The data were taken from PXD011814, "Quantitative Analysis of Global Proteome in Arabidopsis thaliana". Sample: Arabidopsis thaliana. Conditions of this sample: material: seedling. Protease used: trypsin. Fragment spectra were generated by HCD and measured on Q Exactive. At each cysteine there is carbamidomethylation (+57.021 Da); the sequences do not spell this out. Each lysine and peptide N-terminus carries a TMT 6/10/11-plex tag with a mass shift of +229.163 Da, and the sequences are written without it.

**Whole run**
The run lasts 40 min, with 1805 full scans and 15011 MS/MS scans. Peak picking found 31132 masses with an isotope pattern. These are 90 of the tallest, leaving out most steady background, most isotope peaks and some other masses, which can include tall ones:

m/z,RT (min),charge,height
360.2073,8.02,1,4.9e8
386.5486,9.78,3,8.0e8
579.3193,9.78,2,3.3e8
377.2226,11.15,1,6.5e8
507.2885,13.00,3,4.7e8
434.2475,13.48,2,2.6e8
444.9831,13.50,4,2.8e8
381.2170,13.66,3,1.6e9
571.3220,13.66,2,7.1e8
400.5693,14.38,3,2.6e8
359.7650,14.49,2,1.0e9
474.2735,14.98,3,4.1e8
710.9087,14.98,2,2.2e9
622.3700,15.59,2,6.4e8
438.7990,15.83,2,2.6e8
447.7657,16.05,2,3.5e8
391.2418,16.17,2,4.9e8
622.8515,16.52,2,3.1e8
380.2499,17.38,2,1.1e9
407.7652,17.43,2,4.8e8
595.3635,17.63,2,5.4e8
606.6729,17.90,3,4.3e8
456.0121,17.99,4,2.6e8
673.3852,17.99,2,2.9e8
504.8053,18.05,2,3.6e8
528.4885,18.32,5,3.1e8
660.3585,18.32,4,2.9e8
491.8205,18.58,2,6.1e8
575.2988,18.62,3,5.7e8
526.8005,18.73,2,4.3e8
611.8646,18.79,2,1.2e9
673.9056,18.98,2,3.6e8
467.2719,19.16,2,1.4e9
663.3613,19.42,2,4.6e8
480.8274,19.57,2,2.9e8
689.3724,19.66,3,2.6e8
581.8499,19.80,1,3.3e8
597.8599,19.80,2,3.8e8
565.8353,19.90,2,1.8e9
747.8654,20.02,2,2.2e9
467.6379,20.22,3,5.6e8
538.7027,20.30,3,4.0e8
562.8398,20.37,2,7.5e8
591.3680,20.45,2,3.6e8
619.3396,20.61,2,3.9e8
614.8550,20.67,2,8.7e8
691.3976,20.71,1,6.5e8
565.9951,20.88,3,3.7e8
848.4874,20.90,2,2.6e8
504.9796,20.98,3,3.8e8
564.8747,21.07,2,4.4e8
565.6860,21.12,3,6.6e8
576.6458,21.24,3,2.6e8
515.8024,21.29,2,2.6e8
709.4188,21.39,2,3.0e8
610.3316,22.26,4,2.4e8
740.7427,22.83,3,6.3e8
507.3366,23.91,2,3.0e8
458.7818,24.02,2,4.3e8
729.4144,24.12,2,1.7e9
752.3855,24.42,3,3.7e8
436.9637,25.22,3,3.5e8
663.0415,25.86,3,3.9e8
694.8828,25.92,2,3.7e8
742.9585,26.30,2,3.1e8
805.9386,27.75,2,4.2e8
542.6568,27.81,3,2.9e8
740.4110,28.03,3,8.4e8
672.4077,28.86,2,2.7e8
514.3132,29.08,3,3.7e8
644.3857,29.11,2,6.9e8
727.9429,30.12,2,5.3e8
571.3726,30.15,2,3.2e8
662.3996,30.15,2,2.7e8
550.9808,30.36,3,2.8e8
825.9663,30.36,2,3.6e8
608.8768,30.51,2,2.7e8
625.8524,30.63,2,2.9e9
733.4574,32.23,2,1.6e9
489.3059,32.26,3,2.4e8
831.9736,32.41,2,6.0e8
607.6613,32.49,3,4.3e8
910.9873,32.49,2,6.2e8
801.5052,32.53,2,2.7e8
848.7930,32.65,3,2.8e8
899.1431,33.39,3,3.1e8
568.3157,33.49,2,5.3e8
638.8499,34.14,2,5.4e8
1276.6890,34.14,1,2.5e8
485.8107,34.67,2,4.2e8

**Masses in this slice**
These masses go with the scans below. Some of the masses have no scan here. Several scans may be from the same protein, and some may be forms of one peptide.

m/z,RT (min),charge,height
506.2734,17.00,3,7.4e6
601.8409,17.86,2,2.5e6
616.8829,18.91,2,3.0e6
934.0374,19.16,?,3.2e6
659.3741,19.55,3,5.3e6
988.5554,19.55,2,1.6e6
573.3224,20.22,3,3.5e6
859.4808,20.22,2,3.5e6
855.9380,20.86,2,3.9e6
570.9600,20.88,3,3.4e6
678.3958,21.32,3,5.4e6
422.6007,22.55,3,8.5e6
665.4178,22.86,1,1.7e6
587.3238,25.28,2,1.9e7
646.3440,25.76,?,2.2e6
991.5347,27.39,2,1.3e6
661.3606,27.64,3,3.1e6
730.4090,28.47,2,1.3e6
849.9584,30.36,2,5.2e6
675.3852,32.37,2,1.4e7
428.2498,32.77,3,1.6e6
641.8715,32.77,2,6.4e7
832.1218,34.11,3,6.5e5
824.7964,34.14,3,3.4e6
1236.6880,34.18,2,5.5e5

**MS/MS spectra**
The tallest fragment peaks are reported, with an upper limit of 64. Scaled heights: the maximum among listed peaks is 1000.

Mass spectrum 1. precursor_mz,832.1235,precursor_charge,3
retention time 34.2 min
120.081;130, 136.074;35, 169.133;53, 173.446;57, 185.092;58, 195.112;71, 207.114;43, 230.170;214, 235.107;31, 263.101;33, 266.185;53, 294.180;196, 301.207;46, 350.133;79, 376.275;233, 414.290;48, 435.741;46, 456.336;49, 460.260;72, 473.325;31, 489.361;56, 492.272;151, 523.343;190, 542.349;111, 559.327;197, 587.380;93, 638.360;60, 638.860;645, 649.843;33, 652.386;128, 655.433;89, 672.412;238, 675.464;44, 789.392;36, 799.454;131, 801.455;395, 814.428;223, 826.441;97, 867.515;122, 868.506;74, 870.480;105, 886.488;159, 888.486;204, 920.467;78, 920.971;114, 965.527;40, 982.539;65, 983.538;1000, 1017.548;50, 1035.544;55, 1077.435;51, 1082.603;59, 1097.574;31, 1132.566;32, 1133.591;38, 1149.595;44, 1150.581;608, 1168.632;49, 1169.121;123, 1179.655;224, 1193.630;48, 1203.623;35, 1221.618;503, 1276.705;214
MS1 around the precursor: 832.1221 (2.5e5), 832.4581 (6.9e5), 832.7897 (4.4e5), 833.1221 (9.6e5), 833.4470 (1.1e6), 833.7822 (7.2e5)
Peak labels: 376.28 -> y1; 489.36 -> y2; 675.46 -> y4; 814.43 -> y12++; 920.47 -> y14++; 1097.57 -> y17++; 301.21 -> b1; 414.29 -> b2; 542.35 -> b3; 655.43 -> b4; 867.52 -> b6; 826.44 -> p-NH3+++; 136.07 -> imm. Y; 230.17 -> whole tag; 920.97 -> y14++ 13C
Peptide: ALQLPDYPNANELESVLK with a sodium ion in place of a proton (+21.982 Da) (unlocalised)
Match probability: 40%
Protein: Phospho-2-dehydro-3-deoxyheptonate aldolase 1, chloroplastic (DHS1, P29976), if the peptide is right

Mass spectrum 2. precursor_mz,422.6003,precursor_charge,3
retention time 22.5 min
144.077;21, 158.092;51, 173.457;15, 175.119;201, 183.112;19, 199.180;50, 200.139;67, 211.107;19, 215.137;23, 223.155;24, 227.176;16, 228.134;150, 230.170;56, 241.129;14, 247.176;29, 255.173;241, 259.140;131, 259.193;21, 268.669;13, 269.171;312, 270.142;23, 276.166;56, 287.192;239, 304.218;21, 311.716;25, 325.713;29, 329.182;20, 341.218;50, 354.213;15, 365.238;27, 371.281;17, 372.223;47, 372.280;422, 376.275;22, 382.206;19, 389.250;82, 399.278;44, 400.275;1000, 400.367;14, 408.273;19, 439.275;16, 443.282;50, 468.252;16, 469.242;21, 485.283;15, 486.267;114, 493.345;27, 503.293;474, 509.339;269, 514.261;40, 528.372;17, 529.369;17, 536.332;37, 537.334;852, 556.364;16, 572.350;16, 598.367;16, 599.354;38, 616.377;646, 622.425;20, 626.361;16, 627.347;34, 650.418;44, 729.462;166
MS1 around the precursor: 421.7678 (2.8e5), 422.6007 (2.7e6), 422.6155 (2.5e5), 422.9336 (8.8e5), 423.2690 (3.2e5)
Peak labels: 175.12 -> y1; 276.17 -> y2; 389.25 -> y3; 503.29 -> y4; 616.38 -> y5; 729.46 -> y6; 365.24 -> y6++; 287.19 -> b1; 400.28 -> b2; 537.33 -> b3; 269.17 -> b3++; 650.42 -> b4; 325.71 -> b4++; 439.28 -> b6++; 158.09 -> y1-NH3; 259.14 -> y2-NH3; 372.22 -> y3-NH3; 485.28 -> y4-H2O; 486.27 -> y4-NH3; 598.37 -> y5-H2O; 599.35 -> y5-NH3; 259.19 -> a1; 372.28 -> a2; 509.34 -> a3; 622.43 -> a4; 199.18 -> internal II-CO; 200.14 -> internal IN-CO; 215.14 -> internal LT; 227.18 -> internal II; 228.13 -> internal IN; 329.18 -> internal NLT; 341.22 -> internal IIN; 230.17 -> whole tag
Peptide: GIHIINLTR
Match probability: 99%
Protein: Small ribosomal subunit protein uS2c (rps2, P56797)

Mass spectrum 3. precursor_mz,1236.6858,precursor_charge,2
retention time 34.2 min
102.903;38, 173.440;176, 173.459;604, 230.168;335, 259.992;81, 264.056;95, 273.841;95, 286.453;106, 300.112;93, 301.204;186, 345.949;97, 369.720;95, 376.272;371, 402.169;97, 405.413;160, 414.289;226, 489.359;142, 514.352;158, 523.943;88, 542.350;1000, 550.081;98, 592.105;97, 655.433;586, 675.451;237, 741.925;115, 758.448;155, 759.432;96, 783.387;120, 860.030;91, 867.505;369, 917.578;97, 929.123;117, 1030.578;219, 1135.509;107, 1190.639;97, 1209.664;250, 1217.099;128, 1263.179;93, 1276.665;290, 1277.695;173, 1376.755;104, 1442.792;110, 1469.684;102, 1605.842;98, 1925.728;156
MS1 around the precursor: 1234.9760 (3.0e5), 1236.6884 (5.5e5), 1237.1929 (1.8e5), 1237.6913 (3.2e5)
Peak labels: 376.27 -> y1; 489.36 -> y2; 675.45 -> y4; 917.58 -> y6; 1442.79 -> y11; 1605.84 -> y12; 301.20 -> b1; 414.29 -> b2; 542.35 -> b3; 655.43 -> b4; 867.51 -> b6; 1030.58 -> b7; 514.35 -> a3; 230.17 -> whole tag
Peptide: ALQLPDYPNANELESVLK
Match probability: 99%
Protein: Phospho-2-dehydro-3-deoxyheptonate aldolase 1, chloroplastic (DHS1, P29976)

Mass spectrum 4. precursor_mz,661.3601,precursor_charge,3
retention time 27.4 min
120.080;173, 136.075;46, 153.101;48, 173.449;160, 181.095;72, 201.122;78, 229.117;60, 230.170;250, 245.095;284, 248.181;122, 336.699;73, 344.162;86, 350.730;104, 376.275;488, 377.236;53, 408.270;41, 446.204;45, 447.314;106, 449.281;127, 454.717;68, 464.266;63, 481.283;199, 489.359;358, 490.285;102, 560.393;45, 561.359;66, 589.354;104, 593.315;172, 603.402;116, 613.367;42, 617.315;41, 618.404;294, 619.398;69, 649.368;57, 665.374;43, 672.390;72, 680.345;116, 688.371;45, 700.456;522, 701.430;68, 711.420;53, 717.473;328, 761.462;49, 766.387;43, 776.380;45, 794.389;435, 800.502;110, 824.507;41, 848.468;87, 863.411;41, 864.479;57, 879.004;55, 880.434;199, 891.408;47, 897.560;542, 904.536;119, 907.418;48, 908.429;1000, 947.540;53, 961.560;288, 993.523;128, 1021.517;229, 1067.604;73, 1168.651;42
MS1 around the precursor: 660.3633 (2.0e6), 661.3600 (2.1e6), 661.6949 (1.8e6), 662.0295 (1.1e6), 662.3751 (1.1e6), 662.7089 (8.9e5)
Peak labels: 376.28 -> y1; 489.36 -> y2; 618.40 -> y3; 717.47 -> y4; 961.56 -> y6; 481.28 -> y6++; 377.24 -> b1; 464.27 -> b2; 593.32 -> b3; 680.35 -> b4; 794.39 -> b5; 908.43 -> b6; 1021.52 -> b7; 350.73 -> y4-NH3++; 897.56 -> y6-CH4SO; 449.28 -> y6-CH4SO++; 776.38 -> b5-H2O; 891.41 -> b6-NH3; 880.43 -> a6; 993.52 -> a7; 201.12 -> internal VE-CO; 229.12 -> internal VE; 245.10 -> internal PM(+15.99); 344.16 -> internal PM(+15.99)V; 120.08 -> imm. F; 230.17 -> whole tag
Peptide: FSESNNIPM(+15.99)VELK
Match probability: 99%
Protein: Photosynthetic NDH subunit of subcomplex B 2, chloroplastic (PNSB2, Q94AQ8)

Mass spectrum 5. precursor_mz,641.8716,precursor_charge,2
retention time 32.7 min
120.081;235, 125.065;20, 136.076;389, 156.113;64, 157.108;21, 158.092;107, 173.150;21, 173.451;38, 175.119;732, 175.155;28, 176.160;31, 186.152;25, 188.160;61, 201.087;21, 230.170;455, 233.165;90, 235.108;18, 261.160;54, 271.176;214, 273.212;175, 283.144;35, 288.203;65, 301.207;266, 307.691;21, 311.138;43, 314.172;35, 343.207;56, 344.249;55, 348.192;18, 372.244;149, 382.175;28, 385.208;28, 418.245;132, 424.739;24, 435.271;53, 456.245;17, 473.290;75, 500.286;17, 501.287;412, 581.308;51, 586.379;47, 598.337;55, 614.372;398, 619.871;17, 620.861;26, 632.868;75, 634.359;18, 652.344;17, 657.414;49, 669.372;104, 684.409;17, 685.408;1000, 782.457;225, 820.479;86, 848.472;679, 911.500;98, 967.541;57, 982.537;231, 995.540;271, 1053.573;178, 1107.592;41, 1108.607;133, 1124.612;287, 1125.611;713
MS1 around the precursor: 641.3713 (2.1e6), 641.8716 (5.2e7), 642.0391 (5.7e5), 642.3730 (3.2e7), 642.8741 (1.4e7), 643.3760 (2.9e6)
Peak labels: 175.12 -> y1; 288.20 -> y2; 435.27 -> y3; 598.34 -> y4; 669.37 -> y5; 782.46 -> y6; 911.50 -> y7; 982.54 -> y8; 301.21 -> b1; 372.24 -> b2; 501.29 -> b3; 614.37 -> b4; 685.41 -> b5; 848.47 -> b6; 995.54 -> b7; 157.11 -> y1-H2O; 158.09 -> y1-NH3; 271.18 -> y2-NH3; 418.25 -> y3-NH3; 581.31 -> y4-NH3; 652.34 -> y5-NH3; 273.21 -> a1; 344.25 -> a2; 473.29 -> a3; 586.38 -> a4; 657.41 -> a5; 820.48 -> a6; 967.54 -> a7; 632.87 -> p-H2O++; 201.09 -> internal AE; 233.17 -> internal FL-CO; 235.11 -> internal AY; 261.16 -> internal FL; 283.14 -> internal YF-CO; 311.14 -> internal YF; 314.17 -> internal AEL; 348.19 -> internal LAY; 382.18 -> internal AYF; 385.21 -> internal AELA; 120.08 -> imm. F; 136.08 -> imm. Y; 230.17 -> whole tag
Peptide: AAELAYFLR
Match probability: 99%
Protein: Photosystem I assembly protein Ycf4 (ycf4, P56788)

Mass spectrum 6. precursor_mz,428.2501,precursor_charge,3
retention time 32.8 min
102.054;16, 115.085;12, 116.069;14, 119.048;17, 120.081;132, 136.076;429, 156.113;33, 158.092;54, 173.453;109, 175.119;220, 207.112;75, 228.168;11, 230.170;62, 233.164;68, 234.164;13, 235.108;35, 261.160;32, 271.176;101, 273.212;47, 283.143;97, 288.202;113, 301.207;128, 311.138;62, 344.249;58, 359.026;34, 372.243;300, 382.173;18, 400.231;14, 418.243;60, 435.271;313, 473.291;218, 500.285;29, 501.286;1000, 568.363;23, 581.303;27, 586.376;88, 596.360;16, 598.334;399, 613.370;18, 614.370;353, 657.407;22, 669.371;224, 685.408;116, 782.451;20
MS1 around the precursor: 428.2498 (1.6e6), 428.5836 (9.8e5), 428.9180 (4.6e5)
The same neutral mass as scan 5, in a different charge state and at about the same time. Shared peaks include scan 5's b4, b5, y1, y2, y3, y4, y5 and y6.
Peak labels: 175.12 -> y1; 288.20 -> y2; 435.27 -> y3; 598.33 -> y4; 669.37 -> y5; 782.45 -> y6; 301.21 -> b1; 372.24 -> b2; 501.29 -> b3; 614.37 -> b4; 685.41 -> b5; 158.09 -> y1-NH3; 271.18 -> y2-NH3; 418.24 -> y3-NH3; 581.30 -> y4-NH3; 596.36 -> b4-H2O; 273.21 -> a1; 344.25 -> a2; 473.29 -> a3; 586.38 -> a4; 207.11 -> internal AY-CO; 233.16 -> internal FL-CO; 235.11 -> internal AY; 261.16 -> internal FL; 283.14 -> internal YF-CO; 311.14 -> internal YF; 382.17 -> internal AYF; 102.05 -> imm. E; 120.08 -> imm. F; 136.08 -> imm. Y; 230.17 -> whole tag
Peptide: AAELAYFLR
Match probability: 99%
Protein: Photosystem I assembly protein Ycf4 (ycf4, P56788)

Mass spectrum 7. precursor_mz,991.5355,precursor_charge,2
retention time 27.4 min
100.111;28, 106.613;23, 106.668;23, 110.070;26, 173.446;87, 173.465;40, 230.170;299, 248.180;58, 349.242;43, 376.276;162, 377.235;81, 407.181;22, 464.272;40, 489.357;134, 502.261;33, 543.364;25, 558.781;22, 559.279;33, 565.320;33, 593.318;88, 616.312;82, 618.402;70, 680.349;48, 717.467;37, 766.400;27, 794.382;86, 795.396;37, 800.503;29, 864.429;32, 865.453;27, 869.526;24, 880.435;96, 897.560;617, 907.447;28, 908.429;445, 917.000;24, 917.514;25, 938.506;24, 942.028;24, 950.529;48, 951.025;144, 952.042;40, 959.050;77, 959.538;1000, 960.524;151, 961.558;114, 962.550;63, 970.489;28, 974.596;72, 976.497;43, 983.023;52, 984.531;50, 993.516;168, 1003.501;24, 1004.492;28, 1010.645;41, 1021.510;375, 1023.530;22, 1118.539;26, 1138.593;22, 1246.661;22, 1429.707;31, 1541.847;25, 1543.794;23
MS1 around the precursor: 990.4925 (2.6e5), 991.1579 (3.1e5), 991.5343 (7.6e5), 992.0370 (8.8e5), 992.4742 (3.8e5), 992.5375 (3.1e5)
Same neutral mass as scan 4, in a different charge state and at about the same time. Recurring here: scan 4's b5, b6, b7, y1, y2, y3, y4 and y6.
Peak labels: 376.28 -> y1; 489.36 -> y2; 618.40 -> y3; 717.47 -> y4; 961.56 -> y6; 377.24 -> b1; 464.27 -> b2; 593.32 -> b3; 680.35 -> b4; 794.38 -> b5; 908.43 -> b6; 1021.51 -> b7; 800.50 -> y5-CH4SO; 897.56 -> y6-CH4SO; 1010.65 -> y7-CH4SO; 1003.50 -> b7-H2O; 1004.49 -> b7-NH3; 1429.71 -> b11-CH4SO; 349.24 -> a1; 565.32 -> a3; 880.44 -> a6; 993.52 -> a7; 959.54 -> p-CH4SO++; 983.02 -> p-NH3++; 230.17 -> whole tag
Peptide: FSESNNIPM(+15.99)VELK
Match probability: 99%
Protein: Photosynthetic NDH subunit of subcomplex B 2, chloroplastic (PNSB2, Q94AQ8)

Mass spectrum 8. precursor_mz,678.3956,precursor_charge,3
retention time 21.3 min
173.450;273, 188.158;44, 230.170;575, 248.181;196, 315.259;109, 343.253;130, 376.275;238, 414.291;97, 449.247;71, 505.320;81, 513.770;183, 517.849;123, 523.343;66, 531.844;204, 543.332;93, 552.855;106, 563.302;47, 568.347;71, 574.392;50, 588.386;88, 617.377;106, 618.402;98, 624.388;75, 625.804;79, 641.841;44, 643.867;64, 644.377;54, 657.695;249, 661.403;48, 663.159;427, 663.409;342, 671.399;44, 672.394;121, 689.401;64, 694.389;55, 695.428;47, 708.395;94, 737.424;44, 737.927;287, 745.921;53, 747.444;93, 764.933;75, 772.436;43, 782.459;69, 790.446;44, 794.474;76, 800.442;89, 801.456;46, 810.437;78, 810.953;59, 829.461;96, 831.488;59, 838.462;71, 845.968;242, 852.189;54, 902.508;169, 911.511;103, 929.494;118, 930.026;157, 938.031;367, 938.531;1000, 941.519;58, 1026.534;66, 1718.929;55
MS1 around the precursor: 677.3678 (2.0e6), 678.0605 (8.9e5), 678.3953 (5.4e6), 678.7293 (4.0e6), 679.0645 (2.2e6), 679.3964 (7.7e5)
Peak labels: 376.28 -> y1; 505.32 -> y2; 618.40 -> y3; 747.44 -> y4; 552.86 -> y5++; 617.38 -> y6++; 745.92 -> y8++; 810.44 -> y9++; 845.97 -> y10++; 343.25 -> b1; 414.29 -> b2; 543.33 -> b3; 671.40 -> b4; 800.44 -> b5; 929.49 -> b6; 643.87 -> b7++; 708.40 -> b8++; 764.93 -> b9++; 829.46 -> b10++; 737.42 -> y8-NH3++; 801.46 -> y9-H2O++; 315.26 -> a1; 772.44 -> a5; 672.39 -> p-H2O+++; 230.17 -> whole tag
Peptide: LAEQEEKELEK
Match probability: 99%
Protein: Coiled-coil domain-containing protein (AXX17_At1g16980, A0A178WLE6)

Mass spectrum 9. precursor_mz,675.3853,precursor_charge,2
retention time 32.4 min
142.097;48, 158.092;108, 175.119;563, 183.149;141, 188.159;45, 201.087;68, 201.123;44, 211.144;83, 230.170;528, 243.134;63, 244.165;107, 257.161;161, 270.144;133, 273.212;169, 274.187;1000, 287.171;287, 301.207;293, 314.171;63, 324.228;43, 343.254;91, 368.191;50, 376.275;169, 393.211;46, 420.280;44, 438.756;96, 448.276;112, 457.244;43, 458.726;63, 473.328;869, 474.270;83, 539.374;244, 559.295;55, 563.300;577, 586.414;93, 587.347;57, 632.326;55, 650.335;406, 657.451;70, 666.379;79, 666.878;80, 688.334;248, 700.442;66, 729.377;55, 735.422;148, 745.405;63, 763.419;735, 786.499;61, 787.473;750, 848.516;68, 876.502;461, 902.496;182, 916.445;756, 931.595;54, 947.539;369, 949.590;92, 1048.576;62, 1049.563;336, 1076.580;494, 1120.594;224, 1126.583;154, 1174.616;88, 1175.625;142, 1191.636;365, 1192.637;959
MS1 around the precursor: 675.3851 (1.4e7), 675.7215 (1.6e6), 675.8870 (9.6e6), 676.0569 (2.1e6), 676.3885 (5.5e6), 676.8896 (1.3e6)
Peak labels: 175.12 -> y1; 274.19 -> y2; 474.27 -> y4; 587.35 -> y5; 700.44 -> y6; 787.47 -> y7; 902.50 -> y8; 1049.56 -> y9; 301.21 -> b1; 448.28 -> b2; 563.30 -> b3; 650.34 -> b4; 763.42 -> b5; 876.50 -> b6; 947.54 -> b7; 1076.58 -> b8; 158.09 -> y1-NH3; 257.16 -> y2-NH3; 457.24 -> y4-NH3; 632.33 -> b4-H2O; 745.41 -> b5-H2O; 273.21 -> a1; 420.28 -> a2; 735.42 -> a5; 666.38 -> p-H2O++; 666.88 -> p-NH3++; 201.09 -> internal AE; 201.12 -> internal SI; 314.17 -> internal LAE; 230.17 -> whole tag
Peptide: AFDSILAEVR
Match probability: 99%
Protein: Phospho-2-dehydro-3-deoxyheptonate aldolase 1, chloroplastic (DHS1, P29976)
Likely co-fragmented peptide: EAEEVEPILEALPK [z=3] - 376.28 -> y1; 473.33 -> y2; 559.30 -> b3; 586.41 -> y3; 657.45 -> y4; 688.33 -> b4; 916.45 -> b6; 1126.58 -> b8

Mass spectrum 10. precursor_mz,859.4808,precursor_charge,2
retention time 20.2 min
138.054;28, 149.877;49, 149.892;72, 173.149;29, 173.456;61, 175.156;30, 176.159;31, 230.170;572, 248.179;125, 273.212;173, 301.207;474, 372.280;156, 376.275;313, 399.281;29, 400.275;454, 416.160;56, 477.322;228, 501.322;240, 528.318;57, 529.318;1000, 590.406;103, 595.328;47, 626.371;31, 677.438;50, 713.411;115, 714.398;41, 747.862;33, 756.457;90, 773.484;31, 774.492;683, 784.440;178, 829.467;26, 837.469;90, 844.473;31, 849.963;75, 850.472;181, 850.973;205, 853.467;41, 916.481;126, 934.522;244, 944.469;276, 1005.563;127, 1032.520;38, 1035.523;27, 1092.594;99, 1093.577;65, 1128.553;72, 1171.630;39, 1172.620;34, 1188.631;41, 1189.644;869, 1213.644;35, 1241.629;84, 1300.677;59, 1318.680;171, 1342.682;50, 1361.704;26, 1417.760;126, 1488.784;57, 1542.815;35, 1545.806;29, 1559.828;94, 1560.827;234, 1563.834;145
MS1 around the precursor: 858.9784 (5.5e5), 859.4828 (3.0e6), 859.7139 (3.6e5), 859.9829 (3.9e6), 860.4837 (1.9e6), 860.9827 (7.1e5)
Peak labels: 376.28 -> y1; 477.32 -> y2; 590.41 -> y3; 677.44 -> y4; 774.49 -> y5; 934.52 -> y6; 1005.56 -> y7; 1092.59 -> y8; 1189.64 -> y9; 595.33 -> y9++; 1318.68 -> y10; 1417.76 -> y11; 301.21 -> b1; 400.28 -> b2; 529.32 -> b3; 626.37 -> b4; 784.44 -> b6; 944.47 -> b7; 1128.55 -> b9; 1241.63 -> b10; 1342.68 -> b11; 1171.63 -> y9-H2O; 1172.62 -> y9-NH3; 1300.68 -> y10-H2O; 273.21 -> a1; 372.28 -> a2; 501.32 -> a3; 916.48 -> a7; 1213.64 -> a10; 850.47 -> p-H2O++; 850.97 -> p-NH3++; 416.16 -> internal PSAC; 230.17 -> whole tag
Peptide: AVEPSACPSLTK
Match probability: 99%
Protein: tryptophan synthase (AXX17_At5g35860, A0A178UFQ0)

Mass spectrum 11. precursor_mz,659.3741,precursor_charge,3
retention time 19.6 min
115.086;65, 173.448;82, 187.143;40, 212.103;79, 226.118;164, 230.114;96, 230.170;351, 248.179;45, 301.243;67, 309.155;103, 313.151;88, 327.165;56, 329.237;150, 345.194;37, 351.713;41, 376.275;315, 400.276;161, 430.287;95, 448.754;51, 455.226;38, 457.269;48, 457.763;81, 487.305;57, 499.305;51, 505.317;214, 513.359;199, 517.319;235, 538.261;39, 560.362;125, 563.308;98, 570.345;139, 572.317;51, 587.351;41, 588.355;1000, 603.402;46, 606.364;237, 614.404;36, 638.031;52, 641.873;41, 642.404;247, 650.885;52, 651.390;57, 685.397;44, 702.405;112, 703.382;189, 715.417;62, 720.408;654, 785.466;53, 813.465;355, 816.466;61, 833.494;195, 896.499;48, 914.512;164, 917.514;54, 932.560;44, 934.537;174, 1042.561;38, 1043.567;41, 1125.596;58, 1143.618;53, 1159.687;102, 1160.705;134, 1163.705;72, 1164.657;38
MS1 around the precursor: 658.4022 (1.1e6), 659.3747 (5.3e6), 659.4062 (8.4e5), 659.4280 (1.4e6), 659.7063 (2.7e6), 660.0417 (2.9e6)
Peak labels: 376.28 -> y1; 505.32 -> y2; 606.36 -> y3; 720.41 -> y4; 833.49 -> y5; 934.54 -> y6; 430.29 -> b2; 517.32 -> b3; 588.36 -> b4; 813.47 -> b6; 914.51 -> b7; 1042.56 -> b8; 1143.62 -> b9; 487.31 -> y2-H2O; 703.38 -> y4-NH3; 816.47 -> y5-NH3; 917.51 -> y6-NH3; 499.31 -> b3-H2O; 570.35 -> b4-H2O; 896.50 -> b7-H2O; 560.36 -> a4; 785.47 -> a6; 212.10 -> internal QT-H2O; 226.12 -> internal PQ; 230.11 -> internal QT; 309.16 -> internal PQT-H2O; 327.17 -> internal PQT; 455.23 -> internal PQTQ; 230.17 -> whole tag; 1043.57 -> b8 13C
Peptide: SISAPQTQTINTEK
Match probability: 99%
Protein: Photosynthetic NDH subunit of subcomplex B 2, chloroplastic (PNSB2, Q94AQ8)

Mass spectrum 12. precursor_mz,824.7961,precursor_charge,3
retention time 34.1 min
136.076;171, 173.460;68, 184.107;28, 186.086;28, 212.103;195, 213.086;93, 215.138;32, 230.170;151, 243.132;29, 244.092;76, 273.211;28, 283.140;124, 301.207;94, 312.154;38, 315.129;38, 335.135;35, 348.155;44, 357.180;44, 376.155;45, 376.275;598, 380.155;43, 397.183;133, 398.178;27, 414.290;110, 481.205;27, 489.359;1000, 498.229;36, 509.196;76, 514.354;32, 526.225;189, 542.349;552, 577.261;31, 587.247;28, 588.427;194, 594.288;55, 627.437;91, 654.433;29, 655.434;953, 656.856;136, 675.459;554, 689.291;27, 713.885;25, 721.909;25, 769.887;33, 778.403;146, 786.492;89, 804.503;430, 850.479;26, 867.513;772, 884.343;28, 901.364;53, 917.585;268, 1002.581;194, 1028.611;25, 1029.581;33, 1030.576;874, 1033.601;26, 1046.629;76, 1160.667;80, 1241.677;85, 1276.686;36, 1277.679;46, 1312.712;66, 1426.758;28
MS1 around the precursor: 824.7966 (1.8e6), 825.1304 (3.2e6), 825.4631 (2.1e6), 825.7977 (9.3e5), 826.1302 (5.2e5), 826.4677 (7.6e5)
Same neutral mass as scan 3, in a different charge state and at about the same time. The peaks in common include scan 3's b3, b4, b6, b7, y1, y2, y4 and y6.
Peak labels: 376.28 -> y1; 489.36 -> y2; 588.43 -> y3; 675.46 -> y4; 804.50 -> y5; 917.59 -> y6; 1046.63 -> y7; 1160.67 -> y8; 721.91 -> y11++; 301.21 -> b1; 414.29 -> b2; 542.35 -> b3; 655.43 -> b4; 867.51 -> b6; 1030.58 -> b7; 1241.68 -> b9; 1312.71 -> b10; 1426.76 -> b11; 786.49 -> y5-H2O; 1028.61 -> y7-H2O; 850.48 -> b6-NH3; 273.21 -> a1; 514.35 -> a3; 627.44 -> a4; 1002.58 -> a7; 184.11 -> internal PN-CO; 186.09 -> internal NA; 212.10 -> internal PN; 213.09 -> internal PD; 215.14 -> internal EL-CO; 243.13 -> internal EL; 244.09 -> internal NE; 283.14 -> internal PNA; 315.13 -> internal ANE; 357.18 -> internal NEL; 397.18 -> internal PNAN; 526.23 -> internal PNANE; 587.25 -> internal PDYPN; 136.08 -> imm. Y; 230.17 -> whole tag
Peptide: ALQLPDYPNANELESVLK
Match probability: 99%
Protein: Phospho-2-dehydro-3-deoxyheptonate aldolase 1, chloroplastic (DHS1, P29976)

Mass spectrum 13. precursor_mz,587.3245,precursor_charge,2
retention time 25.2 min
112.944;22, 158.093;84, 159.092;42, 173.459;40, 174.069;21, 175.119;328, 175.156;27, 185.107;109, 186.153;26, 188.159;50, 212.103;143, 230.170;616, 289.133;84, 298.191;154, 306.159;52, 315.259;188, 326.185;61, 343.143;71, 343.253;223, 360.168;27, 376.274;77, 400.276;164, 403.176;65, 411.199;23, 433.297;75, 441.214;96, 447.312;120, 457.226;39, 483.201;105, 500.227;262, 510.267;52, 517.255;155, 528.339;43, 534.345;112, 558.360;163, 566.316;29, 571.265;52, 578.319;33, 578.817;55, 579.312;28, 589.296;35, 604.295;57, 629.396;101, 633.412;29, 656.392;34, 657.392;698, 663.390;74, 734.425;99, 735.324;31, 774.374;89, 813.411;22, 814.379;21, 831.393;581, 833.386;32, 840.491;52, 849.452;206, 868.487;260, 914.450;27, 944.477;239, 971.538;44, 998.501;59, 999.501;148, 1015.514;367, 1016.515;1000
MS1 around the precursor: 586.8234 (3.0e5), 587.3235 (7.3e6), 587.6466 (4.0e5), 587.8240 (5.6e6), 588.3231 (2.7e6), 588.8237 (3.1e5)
Peak labels: 175.12 -> y1; 306.16 -> y2; 517.26 -> y4; 774.37 -> y6; 831.39 -> y7; 343.25 -> b1; 400.28 -> b2; 657.39 -> b4; 868.49 -> b6; 158.09 -> y1-NH3; 289.13 -> y2-NH3; 403.18 -> y3-NH3; 500.23 -> y4-NH3; 571.27 -> y5-NH3; 315.26 -> a1; 558.36 -> a3; 629.40 -> a4; 840.49 -> a6; 578.32 -> p-H2O++; 212.10 -> internal PN; 343.14 -> internal PNM; 159.09 -> imm. W; 230.17 -> whole tag
Peptide: LGWAPNMR
Match probability: 99%
Protein: GDP-mannose 3,5-epimerase (At5g28840, Q93VR3)

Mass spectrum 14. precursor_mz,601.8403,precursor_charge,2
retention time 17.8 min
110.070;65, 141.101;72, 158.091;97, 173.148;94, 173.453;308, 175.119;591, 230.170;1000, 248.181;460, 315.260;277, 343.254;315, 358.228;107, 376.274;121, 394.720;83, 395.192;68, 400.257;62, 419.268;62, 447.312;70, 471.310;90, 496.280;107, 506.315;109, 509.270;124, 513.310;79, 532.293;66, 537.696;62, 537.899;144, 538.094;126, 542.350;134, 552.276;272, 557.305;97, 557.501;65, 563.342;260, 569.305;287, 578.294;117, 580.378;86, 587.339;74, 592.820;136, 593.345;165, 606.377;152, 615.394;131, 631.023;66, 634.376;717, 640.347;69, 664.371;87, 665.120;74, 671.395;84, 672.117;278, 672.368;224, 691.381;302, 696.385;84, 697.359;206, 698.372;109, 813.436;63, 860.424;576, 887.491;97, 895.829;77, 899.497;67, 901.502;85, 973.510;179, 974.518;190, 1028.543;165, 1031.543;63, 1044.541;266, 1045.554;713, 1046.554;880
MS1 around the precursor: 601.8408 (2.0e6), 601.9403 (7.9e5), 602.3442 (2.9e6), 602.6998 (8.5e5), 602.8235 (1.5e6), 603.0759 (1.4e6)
Peak labels: 175.12 -> y1; 569.31 -> y5; 640.35 -> y6; 697.36 -> y7; 860.42 -> y8; 343.25 -> b1; 506.32 -> b2; 563.34 -> b3; 634.38 -> b4; 1028.54 -> b8; 158.09 -> y1-NH3; 552.28 -> y5-NH3; 315.26 -> a1; 606.38 -> a4; 395.19 -> internal PPAE; 230.17 -> whole tag
Peptide: IYGAPPAER
Match probability: 98%
Protein: Photosynthetic NDH subunit of subcomplex B 2, chloroplastic (PNSB2, Q94AQ8)

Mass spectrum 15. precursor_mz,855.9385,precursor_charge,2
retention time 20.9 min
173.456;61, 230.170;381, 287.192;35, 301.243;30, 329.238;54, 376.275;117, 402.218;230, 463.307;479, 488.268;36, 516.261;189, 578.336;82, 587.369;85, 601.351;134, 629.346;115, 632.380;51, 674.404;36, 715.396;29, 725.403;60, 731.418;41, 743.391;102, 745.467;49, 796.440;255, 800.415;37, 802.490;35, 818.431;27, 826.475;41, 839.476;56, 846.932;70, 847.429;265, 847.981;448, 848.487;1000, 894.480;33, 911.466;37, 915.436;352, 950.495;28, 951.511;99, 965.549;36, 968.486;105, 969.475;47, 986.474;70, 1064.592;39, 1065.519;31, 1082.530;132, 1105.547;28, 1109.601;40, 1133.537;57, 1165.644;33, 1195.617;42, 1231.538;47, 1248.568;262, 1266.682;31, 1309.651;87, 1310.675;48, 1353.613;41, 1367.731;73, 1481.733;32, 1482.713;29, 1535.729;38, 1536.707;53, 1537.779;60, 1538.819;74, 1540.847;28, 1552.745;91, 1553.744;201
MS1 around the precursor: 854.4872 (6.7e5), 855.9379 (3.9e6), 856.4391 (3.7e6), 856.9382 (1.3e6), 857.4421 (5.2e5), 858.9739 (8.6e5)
Peak labels: 376.28 -> y1; 463.31 -> y2; 578.34 -> y3; 725.40 -> y4; 796.44 -> y5; 911.47 -> y6; 968.49 -> y7; 1082.53 -> y8; 1195.62 -> y9; 1309.65 -> y10; 287.19 -> b1; 402.22 -> b2; 516.26 -> b3; 629.35 -> b4; 743.39 -> b5; 800.42 -> b6; 915.44 -> b7; 986.47 -> b8; 1133.54 -> b9; 1248.57 -> b10; 1231.54 -> b10-NH3; 488.27 -> a3; 601.35 -> a4; 715.40 -> a5; 1105.55 -> a9; 846.93 -> p-H2O++; 847.43 -> p-NH3++; 230.17 -> whole tag
Peptide: GDNINGDAFDSK
Match probability: 99%
Protein: a variant or close relative of Phospho-2-dehydro-3-deoxyheptonate aldolase 1, chloroplastic (DHS1, P29976)

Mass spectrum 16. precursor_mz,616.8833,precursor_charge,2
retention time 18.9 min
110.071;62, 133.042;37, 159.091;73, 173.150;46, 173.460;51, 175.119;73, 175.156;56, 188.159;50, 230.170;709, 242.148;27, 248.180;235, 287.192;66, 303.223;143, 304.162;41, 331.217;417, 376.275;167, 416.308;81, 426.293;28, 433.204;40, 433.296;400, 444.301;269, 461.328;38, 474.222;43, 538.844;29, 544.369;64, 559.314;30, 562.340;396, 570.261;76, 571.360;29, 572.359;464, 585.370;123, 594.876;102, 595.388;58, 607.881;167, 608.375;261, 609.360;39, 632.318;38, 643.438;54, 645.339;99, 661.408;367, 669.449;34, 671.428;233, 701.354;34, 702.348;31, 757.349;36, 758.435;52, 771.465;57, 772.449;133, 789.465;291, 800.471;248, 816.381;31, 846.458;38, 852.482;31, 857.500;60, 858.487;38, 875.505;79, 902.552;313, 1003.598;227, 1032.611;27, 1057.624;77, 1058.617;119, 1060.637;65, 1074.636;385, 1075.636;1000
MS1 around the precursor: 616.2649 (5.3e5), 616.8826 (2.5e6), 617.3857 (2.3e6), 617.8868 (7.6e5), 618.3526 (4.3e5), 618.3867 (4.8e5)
Peak labels: 376.28 -> y1; 433.30 -> y2; 562.34 -> y3; 661.41 -> y4; 789.47 -> y5; 902.55 -> y6; 331.22 -> b1; 444.30 -> b2; 572.36 -> b3; 671.43 -> b4; 800.47 -> b5; 426.29 -> b2-H2O; 303.22 -> a1; 416.31 -> a2; 544.37 -> a3; 643.44 -> a4; 607.88 -> p-H2O++; 608.38 -> p-NH3++; 242.15 -> internal LQ; 230.17 -> whole tag
Peptide: TLQVEGK
Match probability: 99%
Protein: Ras-related protein RABA2b (RABA2B, Q9LNW1) (or a close relative)

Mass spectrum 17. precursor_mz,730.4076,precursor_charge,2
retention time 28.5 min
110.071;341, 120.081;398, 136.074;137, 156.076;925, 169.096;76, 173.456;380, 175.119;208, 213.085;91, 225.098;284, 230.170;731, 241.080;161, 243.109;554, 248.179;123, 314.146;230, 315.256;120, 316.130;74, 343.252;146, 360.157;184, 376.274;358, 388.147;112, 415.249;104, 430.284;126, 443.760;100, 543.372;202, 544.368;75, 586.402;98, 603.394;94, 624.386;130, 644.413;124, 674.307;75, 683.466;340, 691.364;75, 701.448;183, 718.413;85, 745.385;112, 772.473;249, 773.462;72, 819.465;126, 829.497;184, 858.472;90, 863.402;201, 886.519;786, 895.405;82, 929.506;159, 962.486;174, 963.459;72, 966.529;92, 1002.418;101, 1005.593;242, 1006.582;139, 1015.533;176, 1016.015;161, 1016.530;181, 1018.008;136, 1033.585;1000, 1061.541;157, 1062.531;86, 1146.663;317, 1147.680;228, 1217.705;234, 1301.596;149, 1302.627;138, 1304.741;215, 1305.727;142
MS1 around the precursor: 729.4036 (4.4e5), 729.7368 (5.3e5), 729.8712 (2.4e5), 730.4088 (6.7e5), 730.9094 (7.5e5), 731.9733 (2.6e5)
Peak labels: 156.08 -> y1; 243.11 -> y2; 314.15 -> y3; 343.25 -> b1; 430.28 -> b2; 543.37 -> b3; 644.41 -> b4; 701.45 -> b5; 772.47 -> b6; 829.50 -> b7; 886.52 -> b8; 1033.59 -> b9; 1146.66 -> b10; 1217.71 -> b11; 1304.74 -> b12; 225.10 -> y2-H2O; 315.26 -> a1; 1005.59 -> a9; 110.07 -> imm. H; 120.08 -> imm. F; 230.17 -> whole tag
Peptide: ISITGAGGFIASH
Match probability: 99%
Protein: GDP-mannose 3,5-epimerase (At5g28840, Q93VR3)

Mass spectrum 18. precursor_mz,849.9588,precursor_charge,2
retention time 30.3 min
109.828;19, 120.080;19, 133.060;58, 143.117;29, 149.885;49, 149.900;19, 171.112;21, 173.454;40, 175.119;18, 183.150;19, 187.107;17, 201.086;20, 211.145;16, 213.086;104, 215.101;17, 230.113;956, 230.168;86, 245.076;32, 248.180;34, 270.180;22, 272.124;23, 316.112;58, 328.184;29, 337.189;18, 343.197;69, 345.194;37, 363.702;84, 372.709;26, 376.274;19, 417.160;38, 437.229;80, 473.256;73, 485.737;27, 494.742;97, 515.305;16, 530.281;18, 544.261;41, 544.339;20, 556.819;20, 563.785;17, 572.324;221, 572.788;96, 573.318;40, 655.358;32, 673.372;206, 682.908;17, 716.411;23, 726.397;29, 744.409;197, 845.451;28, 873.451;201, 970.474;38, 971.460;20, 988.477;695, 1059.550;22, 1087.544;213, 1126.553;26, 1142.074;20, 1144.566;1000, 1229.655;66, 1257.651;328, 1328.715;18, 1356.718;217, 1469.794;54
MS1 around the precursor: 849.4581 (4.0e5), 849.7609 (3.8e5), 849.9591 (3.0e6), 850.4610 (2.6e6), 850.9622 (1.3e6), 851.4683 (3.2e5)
Peak labels: 133.06 -> y1; 230.11 -> y2; 343.20 -> y3; 345.19 -> b1; 473.26 -> b2; 572.32 -> b3; 673.37 -> b4; 744.41 -> b5; 873.45 -> b6; 988.48 -> b7; 1087.54 -> b8; 1144.57 -> b9; 1257.65 -> b10; 1356.72 -> b11; 1469.79 -> b12; 213.09 -> y2-NH3; 655.36 -> b4-H2O; 726.40 -> b5-H2O; 970.47 -> b7-H2O; 1126.55 -> b9-H2O; 716.41 -> a5; 845.45 -> a6; 1059.55 -> a8; 1229.66 -> a10; 1328.72 -> a11; 143.12 -> internal GI-CO; 171.11 -> internal GI; 183.15 -> internal IP-CO; 187.11 -> internal DV-CO; 201.09 -> internal AE; 211.15 -> internal IP; 215.10 -> internal DV; 245.08 -> internal ED; 270.18 -> internal VGI; 272.12 -> internal DVG; 316.11 -> internal AED; 417.16 -> internal TAED; 230.17 -> whole tag
Peptide: DQVTAEDVGIVIPN
Match probability: 99%
Protein: Magnesium-chelatase subunit ChlI-2, chloroplastic (CHLI2, Q5XF33)

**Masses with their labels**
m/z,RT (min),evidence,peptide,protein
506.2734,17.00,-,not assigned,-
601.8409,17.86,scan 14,IYGAPPAER,PNSB2
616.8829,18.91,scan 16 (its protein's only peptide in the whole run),TLQVEGK,RABA2B (or a close relative) (rests on one peptide)
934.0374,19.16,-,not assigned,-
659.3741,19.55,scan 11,SISAPQTQTINTEK,PNSB2
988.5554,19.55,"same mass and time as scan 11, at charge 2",SISAPQTQTINTEK,PNSB2
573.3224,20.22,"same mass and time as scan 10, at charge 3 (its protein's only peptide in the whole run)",AVEPSACPSLTK,tryptophan synthase (A0A178UFQ0) (rests on one peptide)
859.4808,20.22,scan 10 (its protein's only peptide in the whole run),AVEPSACPSLTK,tryptophan synthase (A0A178UFQ0) (rests on one peptide)
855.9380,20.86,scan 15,GDNINGDAFDSK,a variant or close relative of DHS1
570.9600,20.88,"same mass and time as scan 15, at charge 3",GDNINGDAFDSK,a variant or close relative of DHS1
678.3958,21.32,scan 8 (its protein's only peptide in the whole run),LAEQEEKELEK,Coiled-coil domain-containing protein (A0A178WLE6) (rests on one peptide)
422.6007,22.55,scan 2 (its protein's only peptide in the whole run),GIHIINLTR,rps2 (rests on one peptide)
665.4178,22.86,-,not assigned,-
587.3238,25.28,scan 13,LGWAPNMR,At5g28840
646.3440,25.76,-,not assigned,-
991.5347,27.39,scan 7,FSESNNIPM(+15.99)VELK,PNSB2
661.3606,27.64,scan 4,FSESNNIPM(+15.99)VELK,PNSB2
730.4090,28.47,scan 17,ISITGAGGFIASH,At5g28840
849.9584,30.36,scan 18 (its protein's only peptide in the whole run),DQVTAEDVGIVIPN,CHLI2 (rests on one peptide)
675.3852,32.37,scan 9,AFDSILAEVR,DHS1
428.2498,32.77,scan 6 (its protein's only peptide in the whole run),AAELAYFLR,ycf4 (rests on one peptide)
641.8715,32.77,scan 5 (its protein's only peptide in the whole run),AAELAYFLR,ycf4 (rests on one peptide)
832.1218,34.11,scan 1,"ALQLPDYPNANELESVLK, carrying a sodium ion in place of a proton (+21.982 Da) at an undetermined site (only a guess)","DHS1, if the peptide is right"
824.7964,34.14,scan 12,ALQLPDYPNANELESVLK,DHS1
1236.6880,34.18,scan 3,ALQLPDYPNANELESVLK,DHS1

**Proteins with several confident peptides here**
- Scans 3, 9, 12 and 15: 3 peptides of Phospho-2-dehydro-3-deoxyheptonate aldolase 1, chloroplastic (DHS1, P29976) or of its close relatives. Scan 1 may belong here too.
- Scans 4, 7, 11 and 14: 3 peptides of Photosynthetic NDH subunit of subcomplex B 2, chloroplastic (PNSB2, Q94AQ8). These scans cover residues 19-32, 44-56 and 258-266 of its 348 residues.
- Scans 13 and 17: 2 peptides of GDP-mannose 3,5-epimerase (At5g28840, Q93VR3). These scans cover residues 30-42 and 317-324 of its 377 residues.